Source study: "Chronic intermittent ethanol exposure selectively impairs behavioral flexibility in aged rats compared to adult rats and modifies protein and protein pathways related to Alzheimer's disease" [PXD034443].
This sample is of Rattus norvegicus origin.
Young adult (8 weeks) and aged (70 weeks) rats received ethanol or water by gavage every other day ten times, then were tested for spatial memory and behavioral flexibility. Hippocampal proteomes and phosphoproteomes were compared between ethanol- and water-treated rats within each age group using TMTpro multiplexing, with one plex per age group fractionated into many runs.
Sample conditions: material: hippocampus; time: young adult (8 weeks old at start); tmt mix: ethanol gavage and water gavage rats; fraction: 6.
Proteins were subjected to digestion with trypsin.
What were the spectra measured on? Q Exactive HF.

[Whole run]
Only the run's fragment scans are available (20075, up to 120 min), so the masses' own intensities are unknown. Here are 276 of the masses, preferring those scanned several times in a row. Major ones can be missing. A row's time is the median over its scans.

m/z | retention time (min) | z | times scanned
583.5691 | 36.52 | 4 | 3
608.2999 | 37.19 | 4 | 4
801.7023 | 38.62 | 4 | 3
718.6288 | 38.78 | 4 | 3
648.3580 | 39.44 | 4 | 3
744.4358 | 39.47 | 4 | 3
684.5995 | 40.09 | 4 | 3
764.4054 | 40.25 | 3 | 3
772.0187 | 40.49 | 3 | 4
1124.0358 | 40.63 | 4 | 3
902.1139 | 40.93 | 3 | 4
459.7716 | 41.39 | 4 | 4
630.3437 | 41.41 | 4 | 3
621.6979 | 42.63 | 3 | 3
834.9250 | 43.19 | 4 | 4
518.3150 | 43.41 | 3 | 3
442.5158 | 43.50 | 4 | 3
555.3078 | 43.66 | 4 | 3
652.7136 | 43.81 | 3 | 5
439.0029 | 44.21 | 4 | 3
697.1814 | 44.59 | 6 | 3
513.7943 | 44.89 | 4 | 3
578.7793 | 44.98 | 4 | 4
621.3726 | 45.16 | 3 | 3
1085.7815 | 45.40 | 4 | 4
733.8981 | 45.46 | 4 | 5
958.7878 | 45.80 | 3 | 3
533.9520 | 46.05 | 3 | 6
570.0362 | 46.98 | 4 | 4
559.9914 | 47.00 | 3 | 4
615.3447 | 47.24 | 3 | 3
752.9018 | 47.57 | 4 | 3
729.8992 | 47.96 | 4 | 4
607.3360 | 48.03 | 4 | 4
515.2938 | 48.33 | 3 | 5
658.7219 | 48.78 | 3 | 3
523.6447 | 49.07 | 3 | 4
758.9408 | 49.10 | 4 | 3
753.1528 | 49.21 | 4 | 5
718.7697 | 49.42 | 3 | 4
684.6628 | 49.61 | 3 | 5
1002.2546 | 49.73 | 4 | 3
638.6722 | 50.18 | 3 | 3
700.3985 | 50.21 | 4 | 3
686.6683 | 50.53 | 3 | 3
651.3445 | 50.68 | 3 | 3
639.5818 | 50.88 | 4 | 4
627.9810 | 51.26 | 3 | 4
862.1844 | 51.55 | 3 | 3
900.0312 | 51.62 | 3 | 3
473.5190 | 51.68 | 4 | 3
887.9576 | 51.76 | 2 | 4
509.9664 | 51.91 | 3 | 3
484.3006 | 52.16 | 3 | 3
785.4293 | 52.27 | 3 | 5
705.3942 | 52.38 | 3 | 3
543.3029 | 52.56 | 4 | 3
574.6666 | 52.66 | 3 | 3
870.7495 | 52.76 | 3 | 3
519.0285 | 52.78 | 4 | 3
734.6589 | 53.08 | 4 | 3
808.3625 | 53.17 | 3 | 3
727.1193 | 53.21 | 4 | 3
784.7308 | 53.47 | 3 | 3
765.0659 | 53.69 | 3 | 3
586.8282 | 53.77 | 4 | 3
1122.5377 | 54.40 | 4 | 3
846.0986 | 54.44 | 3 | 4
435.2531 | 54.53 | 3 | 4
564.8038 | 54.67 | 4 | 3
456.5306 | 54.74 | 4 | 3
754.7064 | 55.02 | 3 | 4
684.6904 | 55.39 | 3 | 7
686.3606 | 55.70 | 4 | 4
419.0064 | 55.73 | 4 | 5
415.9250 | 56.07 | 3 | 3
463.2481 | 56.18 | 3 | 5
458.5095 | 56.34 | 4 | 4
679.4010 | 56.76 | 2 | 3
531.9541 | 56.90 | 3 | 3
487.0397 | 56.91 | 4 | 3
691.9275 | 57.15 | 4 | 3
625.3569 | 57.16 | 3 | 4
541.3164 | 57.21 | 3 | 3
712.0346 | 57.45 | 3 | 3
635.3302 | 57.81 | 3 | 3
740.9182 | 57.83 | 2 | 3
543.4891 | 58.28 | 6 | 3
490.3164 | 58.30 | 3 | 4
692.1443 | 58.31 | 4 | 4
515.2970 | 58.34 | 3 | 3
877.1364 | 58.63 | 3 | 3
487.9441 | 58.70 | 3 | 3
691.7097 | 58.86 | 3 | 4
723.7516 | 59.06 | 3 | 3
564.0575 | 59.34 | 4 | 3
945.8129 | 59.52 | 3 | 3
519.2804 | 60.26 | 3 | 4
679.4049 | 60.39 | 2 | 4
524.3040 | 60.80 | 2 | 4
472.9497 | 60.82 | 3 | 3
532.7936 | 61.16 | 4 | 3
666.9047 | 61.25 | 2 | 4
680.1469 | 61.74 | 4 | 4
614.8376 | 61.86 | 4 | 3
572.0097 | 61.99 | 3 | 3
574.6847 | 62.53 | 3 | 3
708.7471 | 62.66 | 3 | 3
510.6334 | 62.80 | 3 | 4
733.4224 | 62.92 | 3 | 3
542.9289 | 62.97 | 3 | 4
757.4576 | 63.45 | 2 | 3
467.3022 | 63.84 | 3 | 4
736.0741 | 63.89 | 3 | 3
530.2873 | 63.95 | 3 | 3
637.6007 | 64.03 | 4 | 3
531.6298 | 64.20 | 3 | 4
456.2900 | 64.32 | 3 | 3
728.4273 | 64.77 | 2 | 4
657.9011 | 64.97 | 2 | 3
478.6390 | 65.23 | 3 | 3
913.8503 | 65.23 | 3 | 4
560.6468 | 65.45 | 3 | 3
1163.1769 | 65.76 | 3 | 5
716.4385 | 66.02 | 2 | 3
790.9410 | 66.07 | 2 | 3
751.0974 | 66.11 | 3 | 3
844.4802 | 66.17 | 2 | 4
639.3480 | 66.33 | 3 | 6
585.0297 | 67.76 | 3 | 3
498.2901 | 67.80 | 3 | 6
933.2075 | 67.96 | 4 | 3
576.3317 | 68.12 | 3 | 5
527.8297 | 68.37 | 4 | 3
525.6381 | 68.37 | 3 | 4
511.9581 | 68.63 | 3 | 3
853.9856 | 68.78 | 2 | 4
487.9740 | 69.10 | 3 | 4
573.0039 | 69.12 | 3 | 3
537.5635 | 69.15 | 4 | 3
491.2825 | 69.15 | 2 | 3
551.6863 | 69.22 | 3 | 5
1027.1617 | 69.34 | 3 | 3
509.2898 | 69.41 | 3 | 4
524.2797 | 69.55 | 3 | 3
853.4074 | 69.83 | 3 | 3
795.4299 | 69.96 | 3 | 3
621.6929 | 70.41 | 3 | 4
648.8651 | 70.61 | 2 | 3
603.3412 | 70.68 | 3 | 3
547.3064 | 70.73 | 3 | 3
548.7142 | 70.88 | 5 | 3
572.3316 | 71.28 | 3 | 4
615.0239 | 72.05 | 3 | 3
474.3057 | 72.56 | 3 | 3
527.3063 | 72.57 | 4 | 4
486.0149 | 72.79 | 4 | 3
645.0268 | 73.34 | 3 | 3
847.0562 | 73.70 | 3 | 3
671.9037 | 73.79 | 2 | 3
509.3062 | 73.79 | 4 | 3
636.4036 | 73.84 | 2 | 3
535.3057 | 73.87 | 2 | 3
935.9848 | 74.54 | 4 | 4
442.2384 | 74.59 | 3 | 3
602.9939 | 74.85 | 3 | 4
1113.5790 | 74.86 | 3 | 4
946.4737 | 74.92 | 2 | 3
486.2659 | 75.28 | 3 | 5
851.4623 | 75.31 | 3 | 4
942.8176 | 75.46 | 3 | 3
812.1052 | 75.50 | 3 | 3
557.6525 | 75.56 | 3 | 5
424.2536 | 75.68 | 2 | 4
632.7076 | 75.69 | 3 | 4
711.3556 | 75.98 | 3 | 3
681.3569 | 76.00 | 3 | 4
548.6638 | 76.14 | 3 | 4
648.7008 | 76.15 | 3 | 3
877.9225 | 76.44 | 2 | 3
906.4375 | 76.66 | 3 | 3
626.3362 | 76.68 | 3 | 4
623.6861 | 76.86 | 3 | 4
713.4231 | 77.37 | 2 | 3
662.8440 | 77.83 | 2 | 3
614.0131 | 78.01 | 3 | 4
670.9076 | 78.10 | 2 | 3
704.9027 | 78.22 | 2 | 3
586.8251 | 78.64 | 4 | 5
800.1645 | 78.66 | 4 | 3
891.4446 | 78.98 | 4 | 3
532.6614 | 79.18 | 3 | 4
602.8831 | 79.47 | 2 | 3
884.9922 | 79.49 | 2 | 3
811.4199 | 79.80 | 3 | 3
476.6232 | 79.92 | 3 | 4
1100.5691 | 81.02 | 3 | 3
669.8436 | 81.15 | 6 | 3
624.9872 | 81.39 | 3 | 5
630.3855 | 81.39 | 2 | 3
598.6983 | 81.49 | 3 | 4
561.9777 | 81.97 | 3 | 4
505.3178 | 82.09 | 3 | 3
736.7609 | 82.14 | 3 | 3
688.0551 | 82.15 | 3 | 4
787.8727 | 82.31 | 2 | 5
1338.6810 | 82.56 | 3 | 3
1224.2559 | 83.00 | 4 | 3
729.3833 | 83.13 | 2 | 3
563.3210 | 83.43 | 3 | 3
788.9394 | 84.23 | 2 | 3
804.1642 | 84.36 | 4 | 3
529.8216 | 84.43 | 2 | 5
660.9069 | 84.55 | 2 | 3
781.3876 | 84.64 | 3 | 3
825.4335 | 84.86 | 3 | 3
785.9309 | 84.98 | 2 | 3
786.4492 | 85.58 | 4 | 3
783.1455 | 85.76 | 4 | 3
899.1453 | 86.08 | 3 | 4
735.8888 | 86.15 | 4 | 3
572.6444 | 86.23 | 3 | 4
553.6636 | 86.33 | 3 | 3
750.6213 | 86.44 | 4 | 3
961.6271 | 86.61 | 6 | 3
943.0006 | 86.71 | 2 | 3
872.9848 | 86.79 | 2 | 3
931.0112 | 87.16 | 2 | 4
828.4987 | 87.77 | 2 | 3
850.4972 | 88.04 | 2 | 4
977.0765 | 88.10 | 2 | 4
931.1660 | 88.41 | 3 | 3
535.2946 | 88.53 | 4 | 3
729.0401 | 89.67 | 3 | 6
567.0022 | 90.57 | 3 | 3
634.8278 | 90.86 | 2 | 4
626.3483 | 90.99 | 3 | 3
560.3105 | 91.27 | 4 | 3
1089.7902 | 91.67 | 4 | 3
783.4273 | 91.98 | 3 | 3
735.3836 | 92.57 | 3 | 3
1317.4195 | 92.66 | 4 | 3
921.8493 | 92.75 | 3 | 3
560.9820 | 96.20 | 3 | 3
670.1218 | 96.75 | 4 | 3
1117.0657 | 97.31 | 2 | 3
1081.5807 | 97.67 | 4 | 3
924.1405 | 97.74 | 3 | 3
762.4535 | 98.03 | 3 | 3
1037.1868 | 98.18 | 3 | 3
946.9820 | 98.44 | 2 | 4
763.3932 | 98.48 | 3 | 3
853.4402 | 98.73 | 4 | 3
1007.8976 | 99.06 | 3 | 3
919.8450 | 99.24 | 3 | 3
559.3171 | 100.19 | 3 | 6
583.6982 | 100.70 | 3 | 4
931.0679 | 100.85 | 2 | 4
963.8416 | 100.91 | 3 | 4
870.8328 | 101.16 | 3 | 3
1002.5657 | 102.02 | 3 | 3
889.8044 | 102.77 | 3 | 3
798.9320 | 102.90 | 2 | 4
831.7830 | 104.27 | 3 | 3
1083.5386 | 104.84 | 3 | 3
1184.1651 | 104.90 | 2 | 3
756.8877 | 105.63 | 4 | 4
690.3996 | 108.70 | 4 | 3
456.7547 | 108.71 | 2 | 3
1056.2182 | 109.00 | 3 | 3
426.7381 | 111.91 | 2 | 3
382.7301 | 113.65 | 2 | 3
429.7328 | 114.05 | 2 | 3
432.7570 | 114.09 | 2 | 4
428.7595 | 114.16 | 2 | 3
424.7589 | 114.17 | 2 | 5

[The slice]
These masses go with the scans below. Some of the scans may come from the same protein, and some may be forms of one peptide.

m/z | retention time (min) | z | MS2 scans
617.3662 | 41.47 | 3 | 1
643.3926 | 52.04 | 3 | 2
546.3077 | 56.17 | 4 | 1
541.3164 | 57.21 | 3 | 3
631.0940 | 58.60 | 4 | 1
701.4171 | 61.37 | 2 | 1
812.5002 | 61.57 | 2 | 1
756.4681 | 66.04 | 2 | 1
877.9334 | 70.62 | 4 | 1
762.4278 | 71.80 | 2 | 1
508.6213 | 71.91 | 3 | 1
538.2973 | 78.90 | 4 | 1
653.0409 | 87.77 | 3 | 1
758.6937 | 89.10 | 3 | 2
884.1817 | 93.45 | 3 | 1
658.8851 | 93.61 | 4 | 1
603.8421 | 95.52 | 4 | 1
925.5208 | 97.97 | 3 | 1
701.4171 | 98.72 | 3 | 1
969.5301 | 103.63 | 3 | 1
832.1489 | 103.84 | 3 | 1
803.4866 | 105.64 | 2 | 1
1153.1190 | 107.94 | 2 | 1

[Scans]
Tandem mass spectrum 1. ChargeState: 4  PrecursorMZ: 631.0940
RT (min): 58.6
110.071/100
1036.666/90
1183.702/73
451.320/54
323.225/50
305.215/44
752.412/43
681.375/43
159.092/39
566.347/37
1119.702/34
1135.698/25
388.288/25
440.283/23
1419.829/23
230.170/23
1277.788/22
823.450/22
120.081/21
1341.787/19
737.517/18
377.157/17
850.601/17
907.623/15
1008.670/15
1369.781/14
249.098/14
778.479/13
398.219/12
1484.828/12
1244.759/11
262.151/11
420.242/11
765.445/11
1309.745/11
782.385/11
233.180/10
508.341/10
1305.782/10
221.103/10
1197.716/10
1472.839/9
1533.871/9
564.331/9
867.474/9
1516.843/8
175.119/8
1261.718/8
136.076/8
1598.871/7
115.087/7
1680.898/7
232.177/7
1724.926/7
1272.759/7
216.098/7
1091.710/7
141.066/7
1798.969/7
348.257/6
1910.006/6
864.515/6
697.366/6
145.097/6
Ion assignments:
ion	m/z
y1	451.320
y2	566.347
y3	681.375
y4	752.412
y5	823.450
b1	737.517
b2	850.601
b3	907.623
b4	1036.666
b5	1183.702
b6	1369.781
b5-CH4SO	1119.702
b6-CH4SO	1305.782
b7-CH4SO	1419.829
b8-CH4SO	1533.871
b9-H2O	1680.898
a4	1008.670
a6	1341.787
W immonium	159.092
cleaved tag	305.215
Proposed peptides:
1. [+304.2071]-K[+304.2071]LGEM[+15.9949]WNNTAADDK[+304.2071] - 0.99
Source protein: High mobility group protein B1 (Hmgb1, P63159)

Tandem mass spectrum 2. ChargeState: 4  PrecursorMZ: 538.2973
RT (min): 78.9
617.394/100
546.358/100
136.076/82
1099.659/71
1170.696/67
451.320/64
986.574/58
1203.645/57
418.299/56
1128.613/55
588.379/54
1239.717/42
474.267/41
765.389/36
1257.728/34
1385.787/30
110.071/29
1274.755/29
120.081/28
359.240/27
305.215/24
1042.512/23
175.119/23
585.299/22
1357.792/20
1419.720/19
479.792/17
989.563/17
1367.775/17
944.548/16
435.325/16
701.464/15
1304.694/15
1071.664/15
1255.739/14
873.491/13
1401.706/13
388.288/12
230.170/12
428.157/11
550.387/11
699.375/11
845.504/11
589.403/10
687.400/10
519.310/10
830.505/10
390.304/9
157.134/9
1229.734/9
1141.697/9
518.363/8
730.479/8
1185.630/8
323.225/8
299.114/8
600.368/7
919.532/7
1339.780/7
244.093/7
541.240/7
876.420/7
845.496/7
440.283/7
Ion assignments:
ion	m/z
y1	175.119
y3	359.240
y4	474.267
y6	765.389
b4	873.491
b5	986.574
b6	1099.659
b7	1170.696
b8	1257.728
b9	1385.787
y5-NH3	585.299
y7-NH3	876.420
b8-H2O	1239.717
b9-H2O	1367.775
a4	845.496
a6	1071.664
a8	1229.734
a9	1357.792
Y immonium	136.076
cleaved tag	305.215
Proposed peptides:
1. [+304.2071]-REPWLLASQYQDAIR - 0.99
Source protein: Glucosidase II alpha subunit (Ganab, D3ZAN3)

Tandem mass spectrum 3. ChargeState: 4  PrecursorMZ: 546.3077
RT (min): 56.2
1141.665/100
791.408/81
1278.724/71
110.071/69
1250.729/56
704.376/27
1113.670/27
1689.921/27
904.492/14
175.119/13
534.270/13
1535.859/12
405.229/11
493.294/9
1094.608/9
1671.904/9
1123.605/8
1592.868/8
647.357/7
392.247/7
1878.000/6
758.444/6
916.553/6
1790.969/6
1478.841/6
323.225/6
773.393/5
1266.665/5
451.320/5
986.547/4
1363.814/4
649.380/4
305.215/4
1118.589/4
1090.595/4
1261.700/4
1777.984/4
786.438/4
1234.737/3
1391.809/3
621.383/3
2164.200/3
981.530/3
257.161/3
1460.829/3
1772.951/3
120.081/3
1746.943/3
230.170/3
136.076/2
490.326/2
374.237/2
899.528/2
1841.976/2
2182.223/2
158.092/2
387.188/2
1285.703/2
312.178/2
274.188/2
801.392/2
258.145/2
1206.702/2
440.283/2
Ion assignments:
ion	m/z
y1	175.119
y2	274.188
y3	405.229
y4	534.270
y6	704.376
y7	791.408
y8	904.492
y11	1266.665
y14	1592.868
y15	1689.921
y16	1790.969
b1	392.247
b2	493.294
b6	916.553
b8	1141.665
b9	1278.724
b10	1391.809
b11	1478.841
b12	1535.859
b14	1777.984
y1-NH3	158.092
y2-NH3	257.161
y7-H2O	773.393
y15-H2O	1671.904
y16-H2O	1772.951
b6-NH3	899.528
b9-NH3	1261.700
b11-H2O	1460.829
a8	1113.670
a9	1250.729
a10	1363.814
internal LSG	258.145
internal SGLE	387.188
internal PGLRPQ	649.380
H immonium	110.071
cleaved tag	305.215
Proposed peptides:
1. [+304.2071]-STPGLRPQHLSGLEMVR - 0.99
Source protein: RNA 3'-terminal phosphate cyclase (Rtca, A0A8I6AF49)

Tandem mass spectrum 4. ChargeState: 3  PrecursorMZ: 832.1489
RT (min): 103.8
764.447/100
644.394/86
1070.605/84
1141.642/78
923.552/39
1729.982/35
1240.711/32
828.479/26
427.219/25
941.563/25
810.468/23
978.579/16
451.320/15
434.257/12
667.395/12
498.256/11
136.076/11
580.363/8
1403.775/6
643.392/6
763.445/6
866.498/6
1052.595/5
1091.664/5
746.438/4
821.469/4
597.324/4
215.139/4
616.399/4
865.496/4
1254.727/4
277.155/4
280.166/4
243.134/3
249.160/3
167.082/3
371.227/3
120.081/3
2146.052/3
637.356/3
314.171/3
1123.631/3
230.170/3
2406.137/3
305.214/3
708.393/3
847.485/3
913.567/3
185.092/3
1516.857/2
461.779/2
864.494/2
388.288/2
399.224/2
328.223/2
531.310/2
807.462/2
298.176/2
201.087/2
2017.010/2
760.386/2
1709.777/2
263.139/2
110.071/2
Ion assignments:
ion	m/z
y1	451.320
y2	580.363
y3	667.395
y4	764.447
y5	865.496
y6	978.579
y7	1091.664
y8	1254.727
b1	434.257
b2	531.310
b3	644.394
b5	828.479
b6	941.563
b7	1070.605
b8	1141.642
b9	1240.711
b10	1403.775
b11	1516.857
y4-H2O	746.438
y5-H2O	847.485
b5-H2O	810.468
b6-H2O	923.552
b7-H2O	1052.595
b8-H2O	1123.631
a3	616.399
a6	913.567
internal PS-H2O	167.082
internal PS	185.092
internal EA	201.087
internal IT	215.139
internal LE	243.134
internal YL-CO	249.160
internal VY	263.139
internal YL	277.155
internal LPS-H2O	280.166
internal LPS	298.176
internal LEA	314.171
internal LIT	328.223
internal ITPS	399.224
internal PSLE	427.219
internal PSLEA	498.256
internal PSLEAV	597.324
internal PLPSLE	637.356
Y immonium	136.076
cleaved tag	305.214
Proposed peptides:
1. [+304.2071]-EPLPSLEAVYLITPSEK[+304.2071] - 0.99
Source protein: Syntaxin-binding protein 1 (Stxbp1, P61765)

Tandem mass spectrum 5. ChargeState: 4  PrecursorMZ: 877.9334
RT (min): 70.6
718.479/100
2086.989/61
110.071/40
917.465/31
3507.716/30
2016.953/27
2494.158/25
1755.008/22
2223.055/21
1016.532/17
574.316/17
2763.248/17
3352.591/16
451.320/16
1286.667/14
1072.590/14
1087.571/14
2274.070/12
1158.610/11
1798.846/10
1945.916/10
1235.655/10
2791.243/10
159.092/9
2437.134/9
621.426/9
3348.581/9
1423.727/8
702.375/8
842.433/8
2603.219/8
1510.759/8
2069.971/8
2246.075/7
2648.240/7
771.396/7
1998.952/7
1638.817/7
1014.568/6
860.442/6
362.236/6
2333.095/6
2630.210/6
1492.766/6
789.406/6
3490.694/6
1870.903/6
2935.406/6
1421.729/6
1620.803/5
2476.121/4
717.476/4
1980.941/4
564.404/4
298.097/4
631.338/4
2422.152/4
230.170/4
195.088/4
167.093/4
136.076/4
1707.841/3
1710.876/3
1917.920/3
Ion assignments:
ion	m/z
y1	451.320
y2	564.404
y3	621.426
y4	718.479
y7	1072.590
y8	1235.655
y9	1421.729
y10	1492.766
y12	1710.876
y13	1870.903
y14	1998.952
y16	2223.055
y18	2422.152
y25	2935.406
b1	362.236
b3	574.316
b4	631.338
b5	702.375
b6	789.406
b7	860.442
b8	917.465
b9	1016.532
b10	1087.571
b11	1158.610
b12	1286.667
b13	1423.727
b14	1510.759
b15	1638.817
b16	1798.846
b17	1945.916
b18	2016.953
b20	2274.070
b21	2437.134
b22	2494.158
b24	2791.243
y17-H2O	2333.095
b6-H2O	771.396
b7-H2O	842.433
b15-H2O	1620.803
b19-H2O	2069.971
a17	1917.920
a20	2246.075
a24	2763.248
internal GH-CO	167.093
internal GH	195.088
internal HC[+57.0215]	298.097
H immonium	110.071
Y immonium	136.076
W immonium	159.092
Proposed peptides:
1. [+304.2071]-GPN[+0.9840]GASAGVAAQHSQC[+57.0215]FAAWYGHC[+57.0215]PGLK[+304.2071] - 0.98
Source protein: Pyruvate dehydrogenase E1 component subunit beta, mitochondrial (Pdhb, P49432)

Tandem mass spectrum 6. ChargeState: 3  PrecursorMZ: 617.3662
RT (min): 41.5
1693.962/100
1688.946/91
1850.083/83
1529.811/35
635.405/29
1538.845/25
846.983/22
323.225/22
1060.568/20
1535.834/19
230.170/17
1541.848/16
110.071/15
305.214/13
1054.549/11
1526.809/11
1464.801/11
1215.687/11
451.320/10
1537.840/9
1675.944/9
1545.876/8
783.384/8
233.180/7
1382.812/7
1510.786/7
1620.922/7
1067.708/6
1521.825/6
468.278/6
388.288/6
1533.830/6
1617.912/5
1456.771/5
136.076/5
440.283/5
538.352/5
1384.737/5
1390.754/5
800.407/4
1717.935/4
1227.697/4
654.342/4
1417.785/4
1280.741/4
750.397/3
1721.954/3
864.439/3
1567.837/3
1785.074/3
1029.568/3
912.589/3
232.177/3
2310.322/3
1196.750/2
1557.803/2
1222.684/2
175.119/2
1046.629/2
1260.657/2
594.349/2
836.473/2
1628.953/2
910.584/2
Ion assignments:
ion	m/z
y1	451.320
y2	538.352
y3	635.405
y4	1067.708
y5	1196.750
y7	1382.812
b1	468.278
b3	654.342
b4	783.384
b5	1215.687
a1	440.283
prec	1850.083
Y immonium	136.076
cleaved tag	305.214
Proposed peptides:
1. [+304.2071]-YGEEK[+304.2071]PSK[+304.2071] - 0.90
Source protein: Thiosulfate sulfurtransferase like domain containing 3 (Tstd3, A0ABK0LHM8)

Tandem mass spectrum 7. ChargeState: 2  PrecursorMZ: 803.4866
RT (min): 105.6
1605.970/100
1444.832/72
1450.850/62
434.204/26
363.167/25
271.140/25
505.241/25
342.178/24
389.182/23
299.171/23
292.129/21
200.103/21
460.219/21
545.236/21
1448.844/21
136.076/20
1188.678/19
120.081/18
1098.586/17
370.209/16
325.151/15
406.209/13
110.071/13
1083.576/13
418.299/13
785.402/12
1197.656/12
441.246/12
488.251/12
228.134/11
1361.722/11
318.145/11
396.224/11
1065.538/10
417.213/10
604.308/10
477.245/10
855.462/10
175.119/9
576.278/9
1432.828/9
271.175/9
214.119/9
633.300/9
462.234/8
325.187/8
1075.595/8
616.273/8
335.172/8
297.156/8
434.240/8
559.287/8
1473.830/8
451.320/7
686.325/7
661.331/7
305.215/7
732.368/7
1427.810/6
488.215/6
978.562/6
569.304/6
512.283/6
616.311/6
Ion assignments:
ion	m/z
y1	175.119
y9	1075.595
y10	1188.678
b1	418.299
b6	978.562
y2-NH3	271.175
prec	1605.970
cleaved tag	305.215
Proposed peptides:
1. [+304.2071]-ILSSC[+57.0215]LLNLIR - 0.90
Source protein: Exocyst complex component 6 (Exoc6, O54923)

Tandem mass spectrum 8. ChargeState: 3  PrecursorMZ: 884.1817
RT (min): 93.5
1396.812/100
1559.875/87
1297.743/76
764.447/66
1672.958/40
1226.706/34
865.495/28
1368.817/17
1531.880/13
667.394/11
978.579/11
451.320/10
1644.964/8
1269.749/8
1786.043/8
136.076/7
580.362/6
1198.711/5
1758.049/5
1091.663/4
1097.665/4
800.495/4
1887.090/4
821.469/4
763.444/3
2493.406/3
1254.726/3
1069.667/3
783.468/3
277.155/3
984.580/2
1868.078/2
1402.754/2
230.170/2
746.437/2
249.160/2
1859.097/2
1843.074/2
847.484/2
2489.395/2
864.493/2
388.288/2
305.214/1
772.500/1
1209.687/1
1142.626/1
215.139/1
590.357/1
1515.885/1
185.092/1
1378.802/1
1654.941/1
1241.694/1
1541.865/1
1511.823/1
Against scan 4, the neutral mass is about 156.10 Da heavier. Recurring here: that scan's y1, y2, y3, y4, y5, y6, y7 and y8. Moved by the same mass: scan 4's b1 to 590.357 (b2 here), b3 to 800.495 (b4 here), b5 to 984.580 (b6 here), b6 to 1097.665 (b7 here), b7 to 1226.706 (b8 here).
Ion assignments:
ion	m/z
y1	451.320
y2	580.362
y3	667.394
y4	764.447
y5	865.495
y6	978.579
y7	1091.663
y8	1254.726
b2	590.357
b4	800.495
b6	984.580
b7	1097.665
b8	1226.706
b9	1297.743
b10	1396.812
b11	1559.875
b12	1672.958
b13	1786.043
b14	1887.090
y4-H2O	746.437
y5-H2O	847.484
b4-NH3	783.468
b8-NH3	1209.687
b10-H2O	1378.802
b11-H2O	1541.865
b12-H2O	1654.941
a4	772.500
a7	1069.667
a8	1198.711
a9	1269.749
a10	1368.817
a11	1531.880
a12	1644.964
a13	1758.049
a14	1859.097
internal PS	185.092
internal IT	215.139
internal YL-CO	249.160
internal YL	277.155
Y immonium	136.076
cleaved tag	305.214
Proposed peptides:
1. [+304.2071]-REPLPSLEAVYLITPSEK[+304.2071] - 0.99
Source protein: Syntaxin-binding protein 1 (Stxbp1, P61765)

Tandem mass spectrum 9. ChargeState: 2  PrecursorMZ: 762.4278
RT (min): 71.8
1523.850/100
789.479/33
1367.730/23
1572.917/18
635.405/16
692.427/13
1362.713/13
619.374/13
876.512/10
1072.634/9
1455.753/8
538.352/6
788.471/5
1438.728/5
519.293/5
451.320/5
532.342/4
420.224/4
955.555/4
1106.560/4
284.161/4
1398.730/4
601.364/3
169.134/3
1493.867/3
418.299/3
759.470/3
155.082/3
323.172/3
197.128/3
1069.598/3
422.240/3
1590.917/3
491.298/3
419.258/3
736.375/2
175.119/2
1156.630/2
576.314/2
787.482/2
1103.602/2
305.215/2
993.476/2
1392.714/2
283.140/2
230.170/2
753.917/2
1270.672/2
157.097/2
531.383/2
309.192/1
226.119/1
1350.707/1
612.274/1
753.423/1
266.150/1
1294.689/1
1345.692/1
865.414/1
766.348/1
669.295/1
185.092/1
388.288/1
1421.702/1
Ion assignments:
ion	m/z
y1	175.119
y7	736.375
y8	865.414
y9	993.476
y10	1106.560
b1	418.299
b2	531.383
b8	1103.602
prec-H2O^2	753.423
prec-NH3^2	753.917
prec	1523.850
cleaved tag	305.215
Proposed peptides:
1. [+304.2071]-LLQESGNGFVR - 0.90
Source protein: 1-phosphatidylinositol 4,5-bisphosphate phosphodiesterase delta-1 (Plcd1, P10688)

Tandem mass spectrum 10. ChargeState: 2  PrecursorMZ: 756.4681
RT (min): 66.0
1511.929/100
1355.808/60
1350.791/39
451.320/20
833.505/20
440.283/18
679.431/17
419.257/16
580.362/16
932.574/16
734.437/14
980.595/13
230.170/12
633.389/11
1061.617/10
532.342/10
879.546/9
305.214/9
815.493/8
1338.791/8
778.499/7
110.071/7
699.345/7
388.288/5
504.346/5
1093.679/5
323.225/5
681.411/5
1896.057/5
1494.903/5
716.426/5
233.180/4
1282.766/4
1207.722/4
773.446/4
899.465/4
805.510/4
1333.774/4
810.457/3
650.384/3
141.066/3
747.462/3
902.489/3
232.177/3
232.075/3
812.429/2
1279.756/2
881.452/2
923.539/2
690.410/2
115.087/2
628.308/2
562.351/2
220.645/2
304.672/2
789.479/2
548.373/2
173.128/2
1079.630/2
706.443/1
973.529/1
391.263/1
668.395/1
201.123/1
Ion assignments:
ion	m/z
y1	451.320
y2	580.362
y3	679.431
y4	778.499
y5	879.546
y6	980.595
y7	1093.679
b1	419.257
b2	532.342
b3	633.389
b4	734.437
b5	833.505
b6	932.574
b7	1061.617
y2-H2O	562.351
b4-H2O	716.426
b5-H2O	815.493
a1	391.263
a2	504.346
a4	706.443
a5	805.510
prec-H2O^2	747.462
prec	1511.929
cleaved tag	305.214
Proposed peptides:
1. [+304.2071]-NITTVVEK[+304.2071] - 0.99
Source protein: Exocyst complex component 6 (Exoc6, O54923)

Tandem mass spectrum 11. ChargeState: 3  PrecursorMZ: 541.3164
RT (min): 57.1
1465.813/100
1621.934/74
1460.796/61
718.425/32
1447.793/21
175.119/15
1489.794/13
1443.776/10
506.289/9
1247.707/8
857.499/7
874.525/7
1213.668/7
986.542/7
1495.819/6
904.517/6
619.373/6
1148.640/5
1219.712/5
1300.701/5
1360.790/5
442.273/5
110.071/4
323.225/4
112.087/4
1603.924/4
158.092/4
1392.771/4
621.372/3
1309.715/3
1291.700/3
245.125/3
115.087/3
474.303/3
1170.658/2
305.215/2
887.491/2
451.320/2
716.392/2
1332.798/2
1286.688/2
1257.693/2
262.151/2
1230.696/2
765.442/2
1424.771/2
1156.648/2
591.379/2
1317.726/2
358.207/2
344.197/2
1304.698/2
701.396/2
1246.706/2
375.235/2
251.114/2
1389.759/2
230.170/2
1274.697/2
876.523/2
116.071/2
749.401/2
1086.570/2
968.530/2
Ion assignments:
ion	m/z
y1	175.119
y2	262.151
y3	375.235
y4	474.303
y5	621.372
y6	718.425
y7	874.525
y11	1230.696
b3	506.289
b4	619.373
b6	904.517
b8	1148.640
b9	1247.707
b10	1360.790
y1-NH3	158.092
y2-NH3	245.125
y3-NH3	358.207
y6-NH3	701.396
y7-NH3	857.499
y8-NH3	986.542
y10-NH3	1156.648
y11-NH3	1213.668
b6-NH3	887.491
a4	591.379
a6	876.523
a9	1219.712
a10	1332.798
prec	1621.934
internal PFV	344.197
R-NH3 immonium	112.087
cleaved tag	305.215
Proposed peptides:
1. [+304.2071]-SGGIERPFVLSR - 0.99
Source protein: Glucosidase II alpha subunit (Ganab, D3ZAN3)

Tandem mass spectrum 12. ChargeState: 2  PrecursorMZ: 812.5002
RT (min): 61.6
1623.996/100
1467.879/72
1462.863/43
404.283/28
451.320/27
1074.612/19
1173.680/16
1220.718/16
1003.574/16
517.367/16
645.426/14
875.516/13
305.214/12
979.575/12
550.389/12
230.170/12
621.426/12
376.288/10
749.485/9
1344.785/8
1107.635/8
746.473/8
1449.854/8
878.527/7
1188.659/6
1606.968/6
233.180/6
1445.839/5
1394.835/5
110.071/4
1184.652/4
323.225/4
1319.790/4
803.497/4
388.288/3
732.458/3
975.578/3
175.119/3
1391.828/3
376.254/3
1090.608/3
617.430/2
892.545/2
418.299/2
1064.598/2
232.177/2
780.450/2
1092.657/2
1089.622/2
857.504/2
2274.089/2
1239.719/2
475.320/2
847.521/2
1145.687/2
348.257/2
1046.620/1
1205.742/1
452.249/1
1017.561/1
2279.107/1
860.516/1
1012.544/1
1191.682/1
Ion assignments:
ion	m/z
y1	451.320
y2	550.389
y3	621.426
y4	749.485
y5	878.527
y6	979.575
y7	1107.635
y8	1220.718
b1	404.283
b2	517.367
b3	645.426
b4	746.473
b5	875.516
b6	1003.574
b7	1074.612
b8	1173.680
y4-NH3	732.458
y5-H2O	860.516
y7-H2O	1089.622
y7-NH3	1090.608
b5-H2O	857.504
a1	376.288
a3	617.430
a5	847.521
a6	975.578
a7	1046.620
a8	1145.687
prec-H2O^2	803.497
prec	1623.996
cleaved tag	305.214
Proposed peptides:
1. [+304.2071]-VLQTEQAVK[+304.2071] - 0.99
Source protein: Mth938 domain-containing protein (Aamdc, A0A8I6GHU8)

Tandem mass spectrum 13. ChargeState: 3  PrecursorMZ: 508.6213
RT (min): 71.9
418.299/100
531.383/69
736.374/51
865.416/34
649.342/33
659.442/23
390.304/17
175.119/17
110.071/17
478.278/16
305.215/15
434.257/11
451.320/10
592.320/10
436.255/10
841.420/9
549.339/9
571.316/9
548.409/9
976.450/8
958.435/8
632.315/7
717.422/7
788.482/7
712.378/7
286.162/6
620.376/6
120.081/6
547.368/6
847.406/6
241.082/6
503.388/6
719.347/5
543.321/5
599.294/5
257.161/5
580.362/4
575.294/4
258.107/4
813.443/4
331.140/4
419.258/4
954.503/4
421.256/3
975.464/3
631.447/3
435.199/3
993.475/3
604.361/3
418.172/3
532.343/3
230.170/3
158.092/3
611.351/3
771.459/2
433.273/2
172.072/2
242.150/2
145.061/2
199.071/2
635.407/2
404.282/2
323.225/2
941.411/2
Same neutral mass as scan 9, in a different charge state and at about the same time. Recurring here: scan 9's b1, b2, y1, y7, y8 and y9.
Ion assignments:
ion	m/z
y1	175.119
y3	421.256
y4	478.278
y5	592.320
y6	649.342
y7	736.374
y8	865.416
y9	993.475
b1	418.299
b2	531.383
b3	659.442
b4	788.482
y1-NH3	158.092
y2-NH3	257.161
y5-NH3	575.294
y6-NH3	632.315
y7-NH3	719.347
y8-H2O	847.406
y9-H2O	975.464
y9-NH3	976.450
b4-NH3	771.459
a1	390.304
a2	503.388
a3	631.447
internal SG	145.061
internal GN	172.072
internal LQ	242.150
internal QE	258.107
F immonium	120.081
cleaved tag	305.215
Proposed peptides:
1. [+304.2071]-LLQESGNGFVR - 0.99
Source protein: 1-phosphatidylinositol 4,5-bisphosphate phosphodiesterase delta-1 (Plcd1, P10688)

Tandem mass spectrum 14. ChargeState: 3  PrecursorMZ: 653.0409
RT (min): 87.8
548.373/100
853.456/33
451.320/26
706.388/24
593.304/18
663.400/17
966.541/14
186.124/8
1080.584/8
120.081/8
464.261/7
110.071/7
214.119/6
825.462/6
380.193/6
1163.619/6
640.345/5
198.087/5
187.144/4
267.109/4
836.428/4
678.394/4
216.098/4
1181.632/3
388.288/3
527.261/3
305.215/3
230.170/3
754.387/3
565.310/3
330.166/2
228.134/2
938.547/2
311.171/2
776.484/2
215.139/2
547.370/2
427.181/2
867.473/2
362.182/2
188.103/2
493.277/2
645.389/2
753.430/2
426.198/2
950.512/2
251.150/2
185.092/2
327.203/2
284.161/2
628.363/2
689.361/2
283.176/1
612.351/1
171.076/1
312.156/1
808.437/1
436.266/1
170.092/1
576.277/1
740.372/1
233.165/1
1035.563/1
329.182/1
Ion assignments:
ion	m/z
y1	451.320
y2	548.373
y3	663.400
y4	776.484
b2	214.119
b3	327.203
b4	464.261
b5	593.304
b6	706.388
b7	853.456
b8	966.541
b9	1080.584
b10	1181.632
y3-H2O	645.389
b5-NH3	576.277
b6-NH3	689.361
b7-NH3	836.428
b10-H2O	1163.619
a2	186.124
a4	436.266
a5	565.310
a6	678.394
a7	825.462
a8	938.547
internal TL-CO	187.144
internal NT-CO	188.103
internal NT-H2O	198.087
internal TL	215.139
internal NT	216.098
internal LN	228.134
internal IH	251.150
internal HE	267.109
internal LNT-H2O	311.171
internal TLD-H2O	312.156
internal LNT	329.182
internal TLD	330.166
internal IHE-H2O	362.182
internal IHE	380.193
internal IHEL	493.277
internal HELF	527.261
H immonium	110.071
F immonium	120.081
cleaved tag	305.215
Proposed peptides:
1. NVIHELFLNTLDPK[+304.2071] - 0.99
Source protein: Acyl-CoA thioesterase 9 (Acot9, F7ETS0)

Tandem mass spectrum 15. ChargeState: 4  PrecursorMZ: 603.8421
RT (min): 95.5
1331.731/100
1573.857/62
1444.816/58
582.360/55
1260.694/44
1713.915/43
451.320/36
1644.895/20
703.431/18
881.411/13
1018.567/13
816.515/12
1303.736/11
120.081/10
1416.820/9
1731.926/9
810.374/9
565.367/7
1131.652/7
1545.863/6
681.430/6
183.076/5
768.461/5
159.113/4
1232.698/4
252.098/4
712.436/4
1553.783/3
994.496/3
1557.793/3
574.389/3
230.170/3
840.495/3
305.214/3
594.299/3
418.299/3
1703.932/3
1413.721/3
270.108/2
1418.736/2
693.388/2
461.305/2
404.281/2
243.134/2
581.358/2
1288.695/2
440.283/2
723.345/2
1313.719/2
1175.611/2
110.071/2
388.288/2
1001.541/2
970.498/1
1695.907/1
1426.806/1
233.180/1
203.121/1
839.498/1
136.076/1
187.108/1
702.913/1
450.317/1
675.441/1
Ion assignments:
ion	m/z
y1	451.320
y2	582.360
y3	681.430
y4	768.461
y5	839.498
b3	675.441
b6	1018.567
b7	1131.652
b8	1260.694
b9	1331.731
b10	1444.816
b11	1573.857
b12	1644.895
b13	1731.926
b6-NH3	1001.541
b9-H2O	1313.719
b10-H2O	1426.806
b13-H2O	1713.915
a8	1232.698
a9	1303.736
a10	1416.820
a11	1545.863
a13	1703.932
internal SV-CO	159.113
internal SV	187.108
internal IE	243.134
cleaved tag	305.214
Proposed peptides:
1. [+304.2071]-TIRPMDIEAIEASVMK[+304.2071] - 0.99
Source protein: Pyruvate dehydrogenase E1 component subunit beta, mitochondrial (Pdhb, P49432)

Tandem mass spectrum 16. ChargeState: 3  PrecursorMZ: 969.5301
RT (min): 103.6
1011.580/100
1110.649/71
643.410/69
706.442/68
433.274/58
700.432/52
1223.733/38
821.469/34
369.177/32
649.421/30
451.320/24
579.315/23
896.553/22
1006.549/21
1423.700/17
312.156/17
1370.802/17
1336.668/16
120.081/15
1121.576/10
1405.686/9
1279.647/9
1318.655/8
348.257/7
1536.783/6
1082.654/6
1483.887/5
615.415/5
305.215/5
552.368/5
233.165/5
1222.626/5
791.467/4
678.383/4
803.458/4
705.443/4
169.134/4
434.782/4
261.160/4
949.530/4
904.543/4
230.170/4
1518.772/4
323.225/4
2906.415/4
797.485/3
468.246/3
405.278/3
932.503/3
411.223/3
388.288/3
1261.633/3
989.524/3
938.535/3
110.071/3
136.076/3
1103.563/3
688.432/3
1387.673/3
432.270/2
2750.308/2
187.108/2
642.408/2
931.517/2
Ion assignments:
ion	m/z
y1	451.320
y2	552.368
y3	649.421
y4	706.442
y5	821.469
y6	949.530
y7	1006.549
y8	1121.576
y9	1222.626
y10	1279.647
y11	1336.668
y12	1423.700
y13	1536.783
b1	433.274
b3	643.410
b4	700.432
b5	797.485
b6	896.553
b7	1011.580
b8	1110.649
b9	1223.733
b10	1370.802
b11	1483.887
y4-H2O	688.432
y5-H2O	803.458
y6-H2O	931.517
y6-NH3	932.503
y7-NH3	989.524
y8-H2O	1103.563
y10-H2O	1261.633
y11-H2O	1318.655
y12-H2O	1405.686
y13-H2O	1518.772
a1	405.278
a3	615.415
a8	1082.654
internal LF-CO	233.165
internal LF	261.160
internal PVD	312.156
internal GPVD	369.177
internal PVDV	411.223
internal PLGPVD	579.315
F immonium	120.081
cleaved tag	305.215
Proposed peptides:
1. [+304.2071]-QPLGPVDVLFLSGGTDGQDGPTK[+304.2071] - 0.99
Source protein: Glycerate kinase (Glyctk, Q0VGK3)

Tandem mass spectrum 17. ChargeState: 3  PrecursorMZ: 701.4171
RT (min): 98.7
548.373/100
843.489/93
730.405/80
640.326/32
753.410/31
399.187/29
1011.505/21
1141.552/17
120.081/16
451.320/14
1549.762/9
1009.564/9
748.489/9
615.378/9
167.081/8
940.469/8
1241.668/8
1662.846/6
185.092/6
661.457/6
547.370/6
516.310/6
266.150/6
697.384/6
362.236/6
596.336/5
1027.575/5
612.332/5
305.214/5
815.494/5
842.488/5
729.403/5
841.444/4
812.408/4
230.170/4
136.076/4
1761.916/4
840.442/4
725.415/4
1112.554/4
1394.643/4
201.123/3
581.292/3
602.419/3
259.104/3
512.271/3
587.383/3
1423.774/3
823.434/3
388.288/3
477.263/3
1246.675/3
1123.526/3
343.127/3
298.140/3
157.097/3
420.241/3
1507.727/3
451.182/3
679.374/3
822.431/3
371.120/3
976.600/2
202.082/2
Ion assignments:
ion	m/z
y1	451.320
y2	548.373
y3	661.457
y4	748.489
y6	976.600
b1	362.236
b3	516.310
b4	615.378
b5	730.405
b6	843.489
b8	1027.575
b10	1241.668
b8-H2O	1009.564
b12-H2O	1423.774
a4	587.383
a6	815.494
internal GV	157.097
internal PS-H2O	167.081
internal PS	185.092
internal LS	201.123
internal PSVD	399.187
internal PSVDL	512.271
cleaved tag	305.214
Proposed peptides:
1. [+304.2071]-GPGVDLPSVDLSLPK[+304.2071] - 0.99
Source protein: AHNAK nucleoprotein (Ahnak, A0ABK0LFP9)

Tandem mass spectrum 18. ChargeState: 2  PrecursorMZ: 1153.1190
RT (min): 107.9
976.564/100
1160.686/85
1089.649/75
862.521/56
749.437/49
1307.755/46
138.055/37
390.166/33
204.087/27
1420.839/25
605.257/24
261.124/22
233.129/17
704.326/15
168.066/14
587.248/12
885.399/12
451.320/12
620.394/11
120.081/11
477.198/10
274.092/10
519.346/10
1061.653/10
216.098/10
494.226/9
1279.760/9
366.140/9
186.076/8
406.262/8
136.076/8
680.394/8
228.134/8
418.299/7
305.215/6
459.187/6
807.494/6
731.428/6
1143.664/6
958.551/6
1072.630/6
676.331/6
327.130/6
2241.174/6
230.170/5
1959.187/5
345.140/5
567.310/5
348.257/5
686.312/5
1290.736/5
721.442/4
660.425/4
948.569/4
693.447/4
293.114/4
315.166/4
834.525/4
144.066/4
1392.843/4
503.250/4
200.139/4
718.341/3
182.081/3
Ion assignments:
ion	m/z
y1	182.081
y7	885.399
b1	406.262
b2	519.346
b3	620.394
b4	749.437
b5	862.521
b6	976.564
b7	1089.649
b8	1160.686
b9	1307.755
b10	1420.839
b4-H2O	731.428
b6-H2O	958.551
b7-NH3	1072.630
b8-NH3	1143.664
b9-NH3	1290.736
a4	721.442
a5	834.525
a6	948.569
a7	1061.653
a9	1279.760
a10	1392.843
internal IN-CO	200.139
internal SQ	216.098
internal IN	228.134
internal PY-CO	233.129
internal PY	261.124
internal YE	293.114
internal SQV	315.166
internal ESQ-H2O	327.130
internal ESQ	345.140
internal PYE	390.166
internal PYES	477.198
internal LPYE	503.250
internal PYESQ	605.257
internal PYESQV	704.326
F immonium	120.081
Y immonium	136.076
cleaved tag	305.215
Proposed peptides:
1. [+304.2071]-TLTEINIAFLPYESQVY - 0.99
Source protein: Syntaxin-binding protein 1 (Stxbp1, P61765)

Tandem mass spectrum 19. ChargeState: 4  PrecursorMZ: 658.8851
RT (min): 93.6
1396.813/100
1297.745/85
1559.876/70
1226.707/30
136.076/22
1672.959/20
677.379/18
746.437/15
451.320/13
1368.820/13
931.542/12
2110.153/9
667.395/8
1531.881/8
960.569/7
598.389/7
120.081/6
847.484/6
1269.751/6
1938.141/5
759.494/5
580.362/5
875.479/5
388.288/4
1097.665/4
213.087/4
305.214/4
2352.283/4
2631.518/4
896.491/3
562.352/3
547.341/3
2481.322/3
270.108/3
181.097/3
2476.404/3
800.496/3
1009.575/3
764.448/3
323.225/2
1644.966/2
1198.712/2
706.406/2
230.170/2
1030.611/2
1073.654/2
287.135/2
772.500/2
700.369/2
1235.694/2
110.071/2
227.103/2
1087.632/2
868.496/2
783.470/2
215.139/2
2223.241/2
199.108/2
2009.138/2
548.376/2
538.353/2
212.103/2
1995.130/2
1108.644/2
Relative to scan 8, the neutral mass is about 18.01 Da lighter. Recurring here: scan 8's b9, b10, b11, b12, y1, y2, y3 and y4. Shifted by that mass: that scan's y5 to 847.484, y6 to 960.569, y7 to 1073.654.
Ion assignments:
ion	m/z
y1	451.320
y2	580.362
y3	667.395
y4	764.448
y5	847.484
y6	960.569
y7	1073.654
y13^2	868.496
b4	800.496
b7	1097.665
b8	1226.707
b9	1297.745
b10	1396.813
b11	1559.876
b12	1672.959
y2-H2O	562.352
y4-H2O	746.437
b4-NH3	783.470
a4	772.500
a8	1198.712
a9	1269.751
a10	1368.820
a11	1531.881
a12	1644.966
internal T[-18.0106]P	181.097
internal EP-CO	199.108
internal EP	227.103
Y immonium	136.076
cleaved tag	305.214
Proposed peptides:
1. [+304.2071]-REPLPSLEAVYLIT[-18.0106]PSEK[+304.2071] - 0.85
Source protein: Syntaxin-binding protein 1 (Stxbp1, P61765)

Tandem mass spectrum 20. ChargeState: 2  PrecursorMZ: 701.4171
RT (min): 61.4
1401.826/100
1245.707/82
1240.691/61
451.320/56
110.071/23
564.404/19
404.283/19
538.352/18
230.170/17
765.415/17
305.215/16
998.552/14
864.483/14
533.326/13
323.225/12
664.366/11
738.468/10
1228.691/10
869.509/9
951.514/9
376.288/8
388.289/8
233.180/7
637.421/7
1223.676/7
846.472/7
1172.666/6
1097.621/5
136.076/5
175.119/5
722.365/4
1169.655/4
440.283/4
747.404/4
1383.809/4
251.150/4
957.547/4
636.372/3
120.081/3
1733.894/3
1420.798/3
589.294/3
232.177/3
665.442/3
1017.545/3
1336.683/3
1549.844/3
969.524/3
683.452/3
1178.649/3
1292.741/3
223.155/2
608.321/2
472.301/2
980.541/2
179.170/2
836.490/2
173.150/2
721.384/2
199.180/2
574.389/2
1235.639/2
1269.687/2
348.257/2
Ion assignments:
ion	m/z
y1	451.320
y2	538.352
y3	637.421
y4	738.468
y5	869.509
y6	998.552
b1	404.283
b2	533.326
b3	664.366
b4	765.415
b5	864.483
b6	951.514
y6-H2O	980.541
b4-H2O	747.404
b5-H2O	846.472
a1	376.288
a3	636.372
a5	836.490
prec	1401.826
cleaved tag	305.215
Proposed peptides:
1. [+304.2071]-VEMTVSK[+304.2071] - 0.99
Source protein: Queuine tRNA-ribosyltransferase accessory subunit 2 (Qtrt2, A0A1W2Q6P4)

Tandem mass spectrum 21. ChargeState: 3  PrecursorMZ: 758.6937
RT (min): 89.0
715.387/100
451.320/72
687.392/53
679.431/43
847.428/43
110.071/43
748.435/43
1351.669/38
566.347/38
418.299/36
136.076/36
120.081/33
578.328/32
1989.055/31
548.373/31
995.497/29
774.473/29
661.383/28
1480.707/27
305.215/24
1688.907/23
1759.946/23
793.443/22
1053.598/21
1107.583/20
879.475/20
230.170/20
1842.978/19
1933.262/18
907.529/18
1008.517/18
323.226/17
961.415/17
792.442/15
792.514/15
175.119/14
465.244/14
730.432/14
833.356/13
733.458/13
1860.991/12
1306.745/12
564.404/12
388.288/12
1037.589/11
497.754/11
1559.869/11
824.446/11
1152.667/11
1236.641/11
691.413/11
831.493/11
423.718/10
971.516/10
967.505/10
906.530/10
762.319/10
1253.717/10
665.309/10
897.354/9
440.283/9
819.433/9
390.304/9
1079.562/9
Ion assignments:
ion	m/z
y1	175.119
y7	897.354
b1	418.299
b3	691.413
b4	748.435
b5	879.475
b6	1008.517
b7	1079.562
y6-CH4SO	762.319
y7-CH4SO	833.356
y8-CH4SO	961.415
a1	390.304
cleaved tag	305.215
Proposed peptides:
1. [+304.2071]-LLC[+57.0215]GMEAAVQASC[+57.0215]M[+15.9949]QER - 0.90
Source protein: Syntaphilin (Snph, B5DF41)

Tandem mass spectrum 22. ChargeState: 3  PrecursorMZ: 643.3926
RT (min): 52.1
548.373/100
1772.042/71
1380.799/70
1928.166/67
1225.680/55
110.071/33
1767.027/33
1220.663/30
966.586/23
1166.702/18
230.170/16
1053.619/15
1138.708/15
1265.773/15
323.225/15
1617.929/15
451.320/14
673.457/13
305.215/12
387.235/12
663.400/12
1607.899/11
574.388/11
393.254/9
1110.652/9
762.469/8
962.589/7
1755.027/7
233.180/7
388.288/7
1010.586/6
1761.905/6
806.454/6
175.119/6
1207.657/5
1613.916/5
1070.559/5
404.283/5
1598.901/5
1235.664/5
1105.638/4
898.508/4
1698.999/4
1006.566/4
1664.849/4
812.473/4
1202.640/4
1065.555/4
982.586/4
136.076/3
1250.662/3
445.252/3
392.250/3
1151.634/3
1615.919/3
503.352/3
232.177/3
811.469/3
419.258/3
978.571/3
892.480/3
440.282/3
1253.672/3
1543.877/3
Ion assignments:
ion	m/z
y1	451.320
y2	548.373
y3	663.400
y4	762.469
y6	962.589
b1	419.258
b3	966.586
b4	1053.619
b5	1166.702
b6	1265.773
b7	1380.799
a5	1138.708
prec	1928.166
cleaved tag	305.215
Proposed peptides:
1. [+304.2071]-NK[+304.2071]N[+0.9840]SIVDPK[+304.2071] - 0.98
Source protein: 1-phosphatidylinositol 4,5-bisphosphate phosphodiesterase delta-1 (Plcd1, P10688)

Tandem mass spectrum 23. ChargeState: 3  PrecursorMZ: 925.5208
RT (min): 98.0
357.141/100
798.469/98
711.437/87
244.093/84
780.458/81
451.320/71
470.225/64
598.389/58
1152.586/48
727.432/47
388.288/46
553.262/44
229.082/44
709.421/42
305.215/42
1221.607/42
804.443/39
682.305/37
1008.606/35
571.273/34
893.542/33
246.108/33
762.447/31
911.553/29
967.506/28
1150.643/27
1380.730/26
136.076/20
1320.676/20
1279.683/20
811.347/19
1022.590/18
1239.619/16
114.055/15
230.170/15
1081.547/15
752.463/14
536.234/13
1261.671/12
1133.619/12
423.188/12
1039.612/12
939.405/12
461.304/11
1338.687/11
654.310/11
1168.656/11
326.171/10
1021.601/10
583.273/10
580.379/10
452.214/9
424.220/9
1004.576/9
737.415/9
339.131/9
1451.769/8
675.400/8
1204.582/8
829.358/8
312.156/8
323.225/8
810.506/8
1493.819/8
Ion assignments:
ion	m/z
y1	451.320
y3	711.437
y4	810.506
y5	911.553
y6	1008.606
b3	675.400
b4	804.443
b5	967.506
b6	1081.547
b7	1152.586
b8	1239.619
b9	1338.687
b10	1451.769
y5-H2O	893.542
b8-H2O	1221.607
b9-H2O	1320.676
Y immonium	136.076
cleaved tag	305.215
Proposed peptides:
1. [+304.2071]-LEQEYNASVILTTPTVPYK[+304.2071] - 0.99
Source protein: Similar to expressed sequence AA407526 isoform a (Predicted) (Guf1, A6JD91)

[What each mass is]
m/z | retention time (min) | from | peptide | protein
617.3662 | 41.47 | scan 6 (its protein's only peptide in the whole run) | [+304.2071]-YGEEK[+304.2071]PSK[+304.2071] | Tstd3 (rests on one peptide)
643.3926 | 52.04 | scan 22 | [+304.2071]-NK[+304.2071]N[+0.9840]SIVDPK[+304.2071] | Plcd1
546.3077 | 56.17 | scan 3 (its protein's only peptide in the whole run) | [+304.2071]-STPGLRPQHLSGLEMVR | Rtca (rests on one peptide)
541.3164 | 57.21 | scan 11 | [+304.2071]-SGGIERPFVLSR | Ganab
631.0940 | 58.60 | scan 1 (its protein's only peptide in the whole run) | [+304.2071]-K[+304.2071]LGEM[+15.9949]WNNTAADDK[+304.2071] | Hmgb1 (rests on one peptide)
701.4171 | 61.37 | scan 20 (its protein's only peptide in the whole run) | [+304.2071]-VEMTVSK[+304.2071] | Qtrt2 (rests on one peptide)
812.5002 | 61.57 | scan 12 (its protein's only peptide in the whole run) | [+304.2071]-VLQTEQAVK[+304.2071] | Aamdc (rests on one peptide)
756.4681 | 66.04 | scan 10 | [+304.2071]-NITTVVEK[+304.2071] | Exoc6
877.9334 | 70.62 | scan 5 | [+304.2071]-GPN[+0.9840]GASAGVAAQHSQC[+57.0215]FAAWYGHC[+57.0215]PGLK[+304.2071] | Pdhb
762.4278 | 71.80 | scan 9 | [+304.2071]-LLQESGNGFVR | Plcd1
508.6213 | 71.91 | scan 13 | [+304.2071]-LLQESGNGFVR | Plcd1
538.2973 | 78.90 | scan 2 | [+304.2071]-REPWLLASQYQDAIR | Ganab
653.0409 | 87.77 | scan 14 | NVIHELFLNTLDPK[+304.2071] | Acot9
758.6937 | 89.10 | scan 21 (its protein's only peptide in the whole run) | [+304.2071]-LLC[+57.0215]GMEAAVQASC[+57.0215]M[+15.9949]QER | Snph (rests on one peptide)
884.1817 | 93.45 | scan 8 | [+304.2071]-REPLPSLEAVYLITPSEK[+304.2071] | Stxbp1
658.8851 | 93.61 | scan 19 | [+304.2071]-REPLPSLEAVYLIT[-18.0106]PSEK[+304.2071] | Stxbp1
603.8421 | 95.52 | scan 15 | [+304.2071]-TIRPMDIEAIEASVMK[+304.2071] | Pdhb
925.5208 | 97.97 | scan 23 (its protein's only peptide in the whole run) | [+304.2071]-LEQEYNASVILTTPTVPYK[+304.2071] | Guf1 (rests on one peptide)
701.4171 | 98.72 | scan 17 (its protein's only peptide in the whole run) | [+304.2071]-GPGVDLPSVDLSLPK[+304.2071] | Ahnak (rests on one peptide)
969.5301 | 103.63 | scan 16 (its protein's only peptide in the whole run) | [+304.2071]-QPLGPVDVLFLSGGTDGQDGPTK[+304.2071] | Glyctk (rests on one peptide)
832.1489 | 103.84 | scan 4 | [+304.2071]-EPLPSLEAVYLITPSEK[+304.2071] | Stxbp1
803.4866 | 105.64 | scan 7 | [+304.2071]-ILSSC[+57.0215]LLNLIR | Exoc6
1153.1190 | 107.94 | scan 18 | [+304.2071]-TLTEINIAFLPYESQVY | Stxbp1

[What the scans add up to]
- Scans 2 and 11: 2 peptides of Glucosidase II alpha subunit (Ganab, D3ZAN3). These scans cover residues 613-624 and 706-720 of its 966 residues.
- Scans 4, 8, 18 and 19: 3 peptides of Syntaxin-binding protein 1 (Stxbp1, P61765). These scans cover residues 65-82 and 129-145 of its 594 residues.
- Scans 5 and 15: 2 peptides of Pyruvate dehydrogenase E1 component subunit beta, mitochondrial (Pdhb, P49432). These scans cover residues 146-173 and 270-285 of its 359 residues.
- Scans 7 and 10: 2 peptides of Exocyst complex component 6 (Exoc6, O54923). These scans cover residues 124-131 and 528-538 of its 804 residues.
- Scans 9, 13 and 22: 2 peptides of 1-phosphatidylinositol 4,5-bisphosphate phosphodiesterase delta-1 (Plcd1, P10688). These scans cover residues 531-541 and 647-655 of its 756 residues.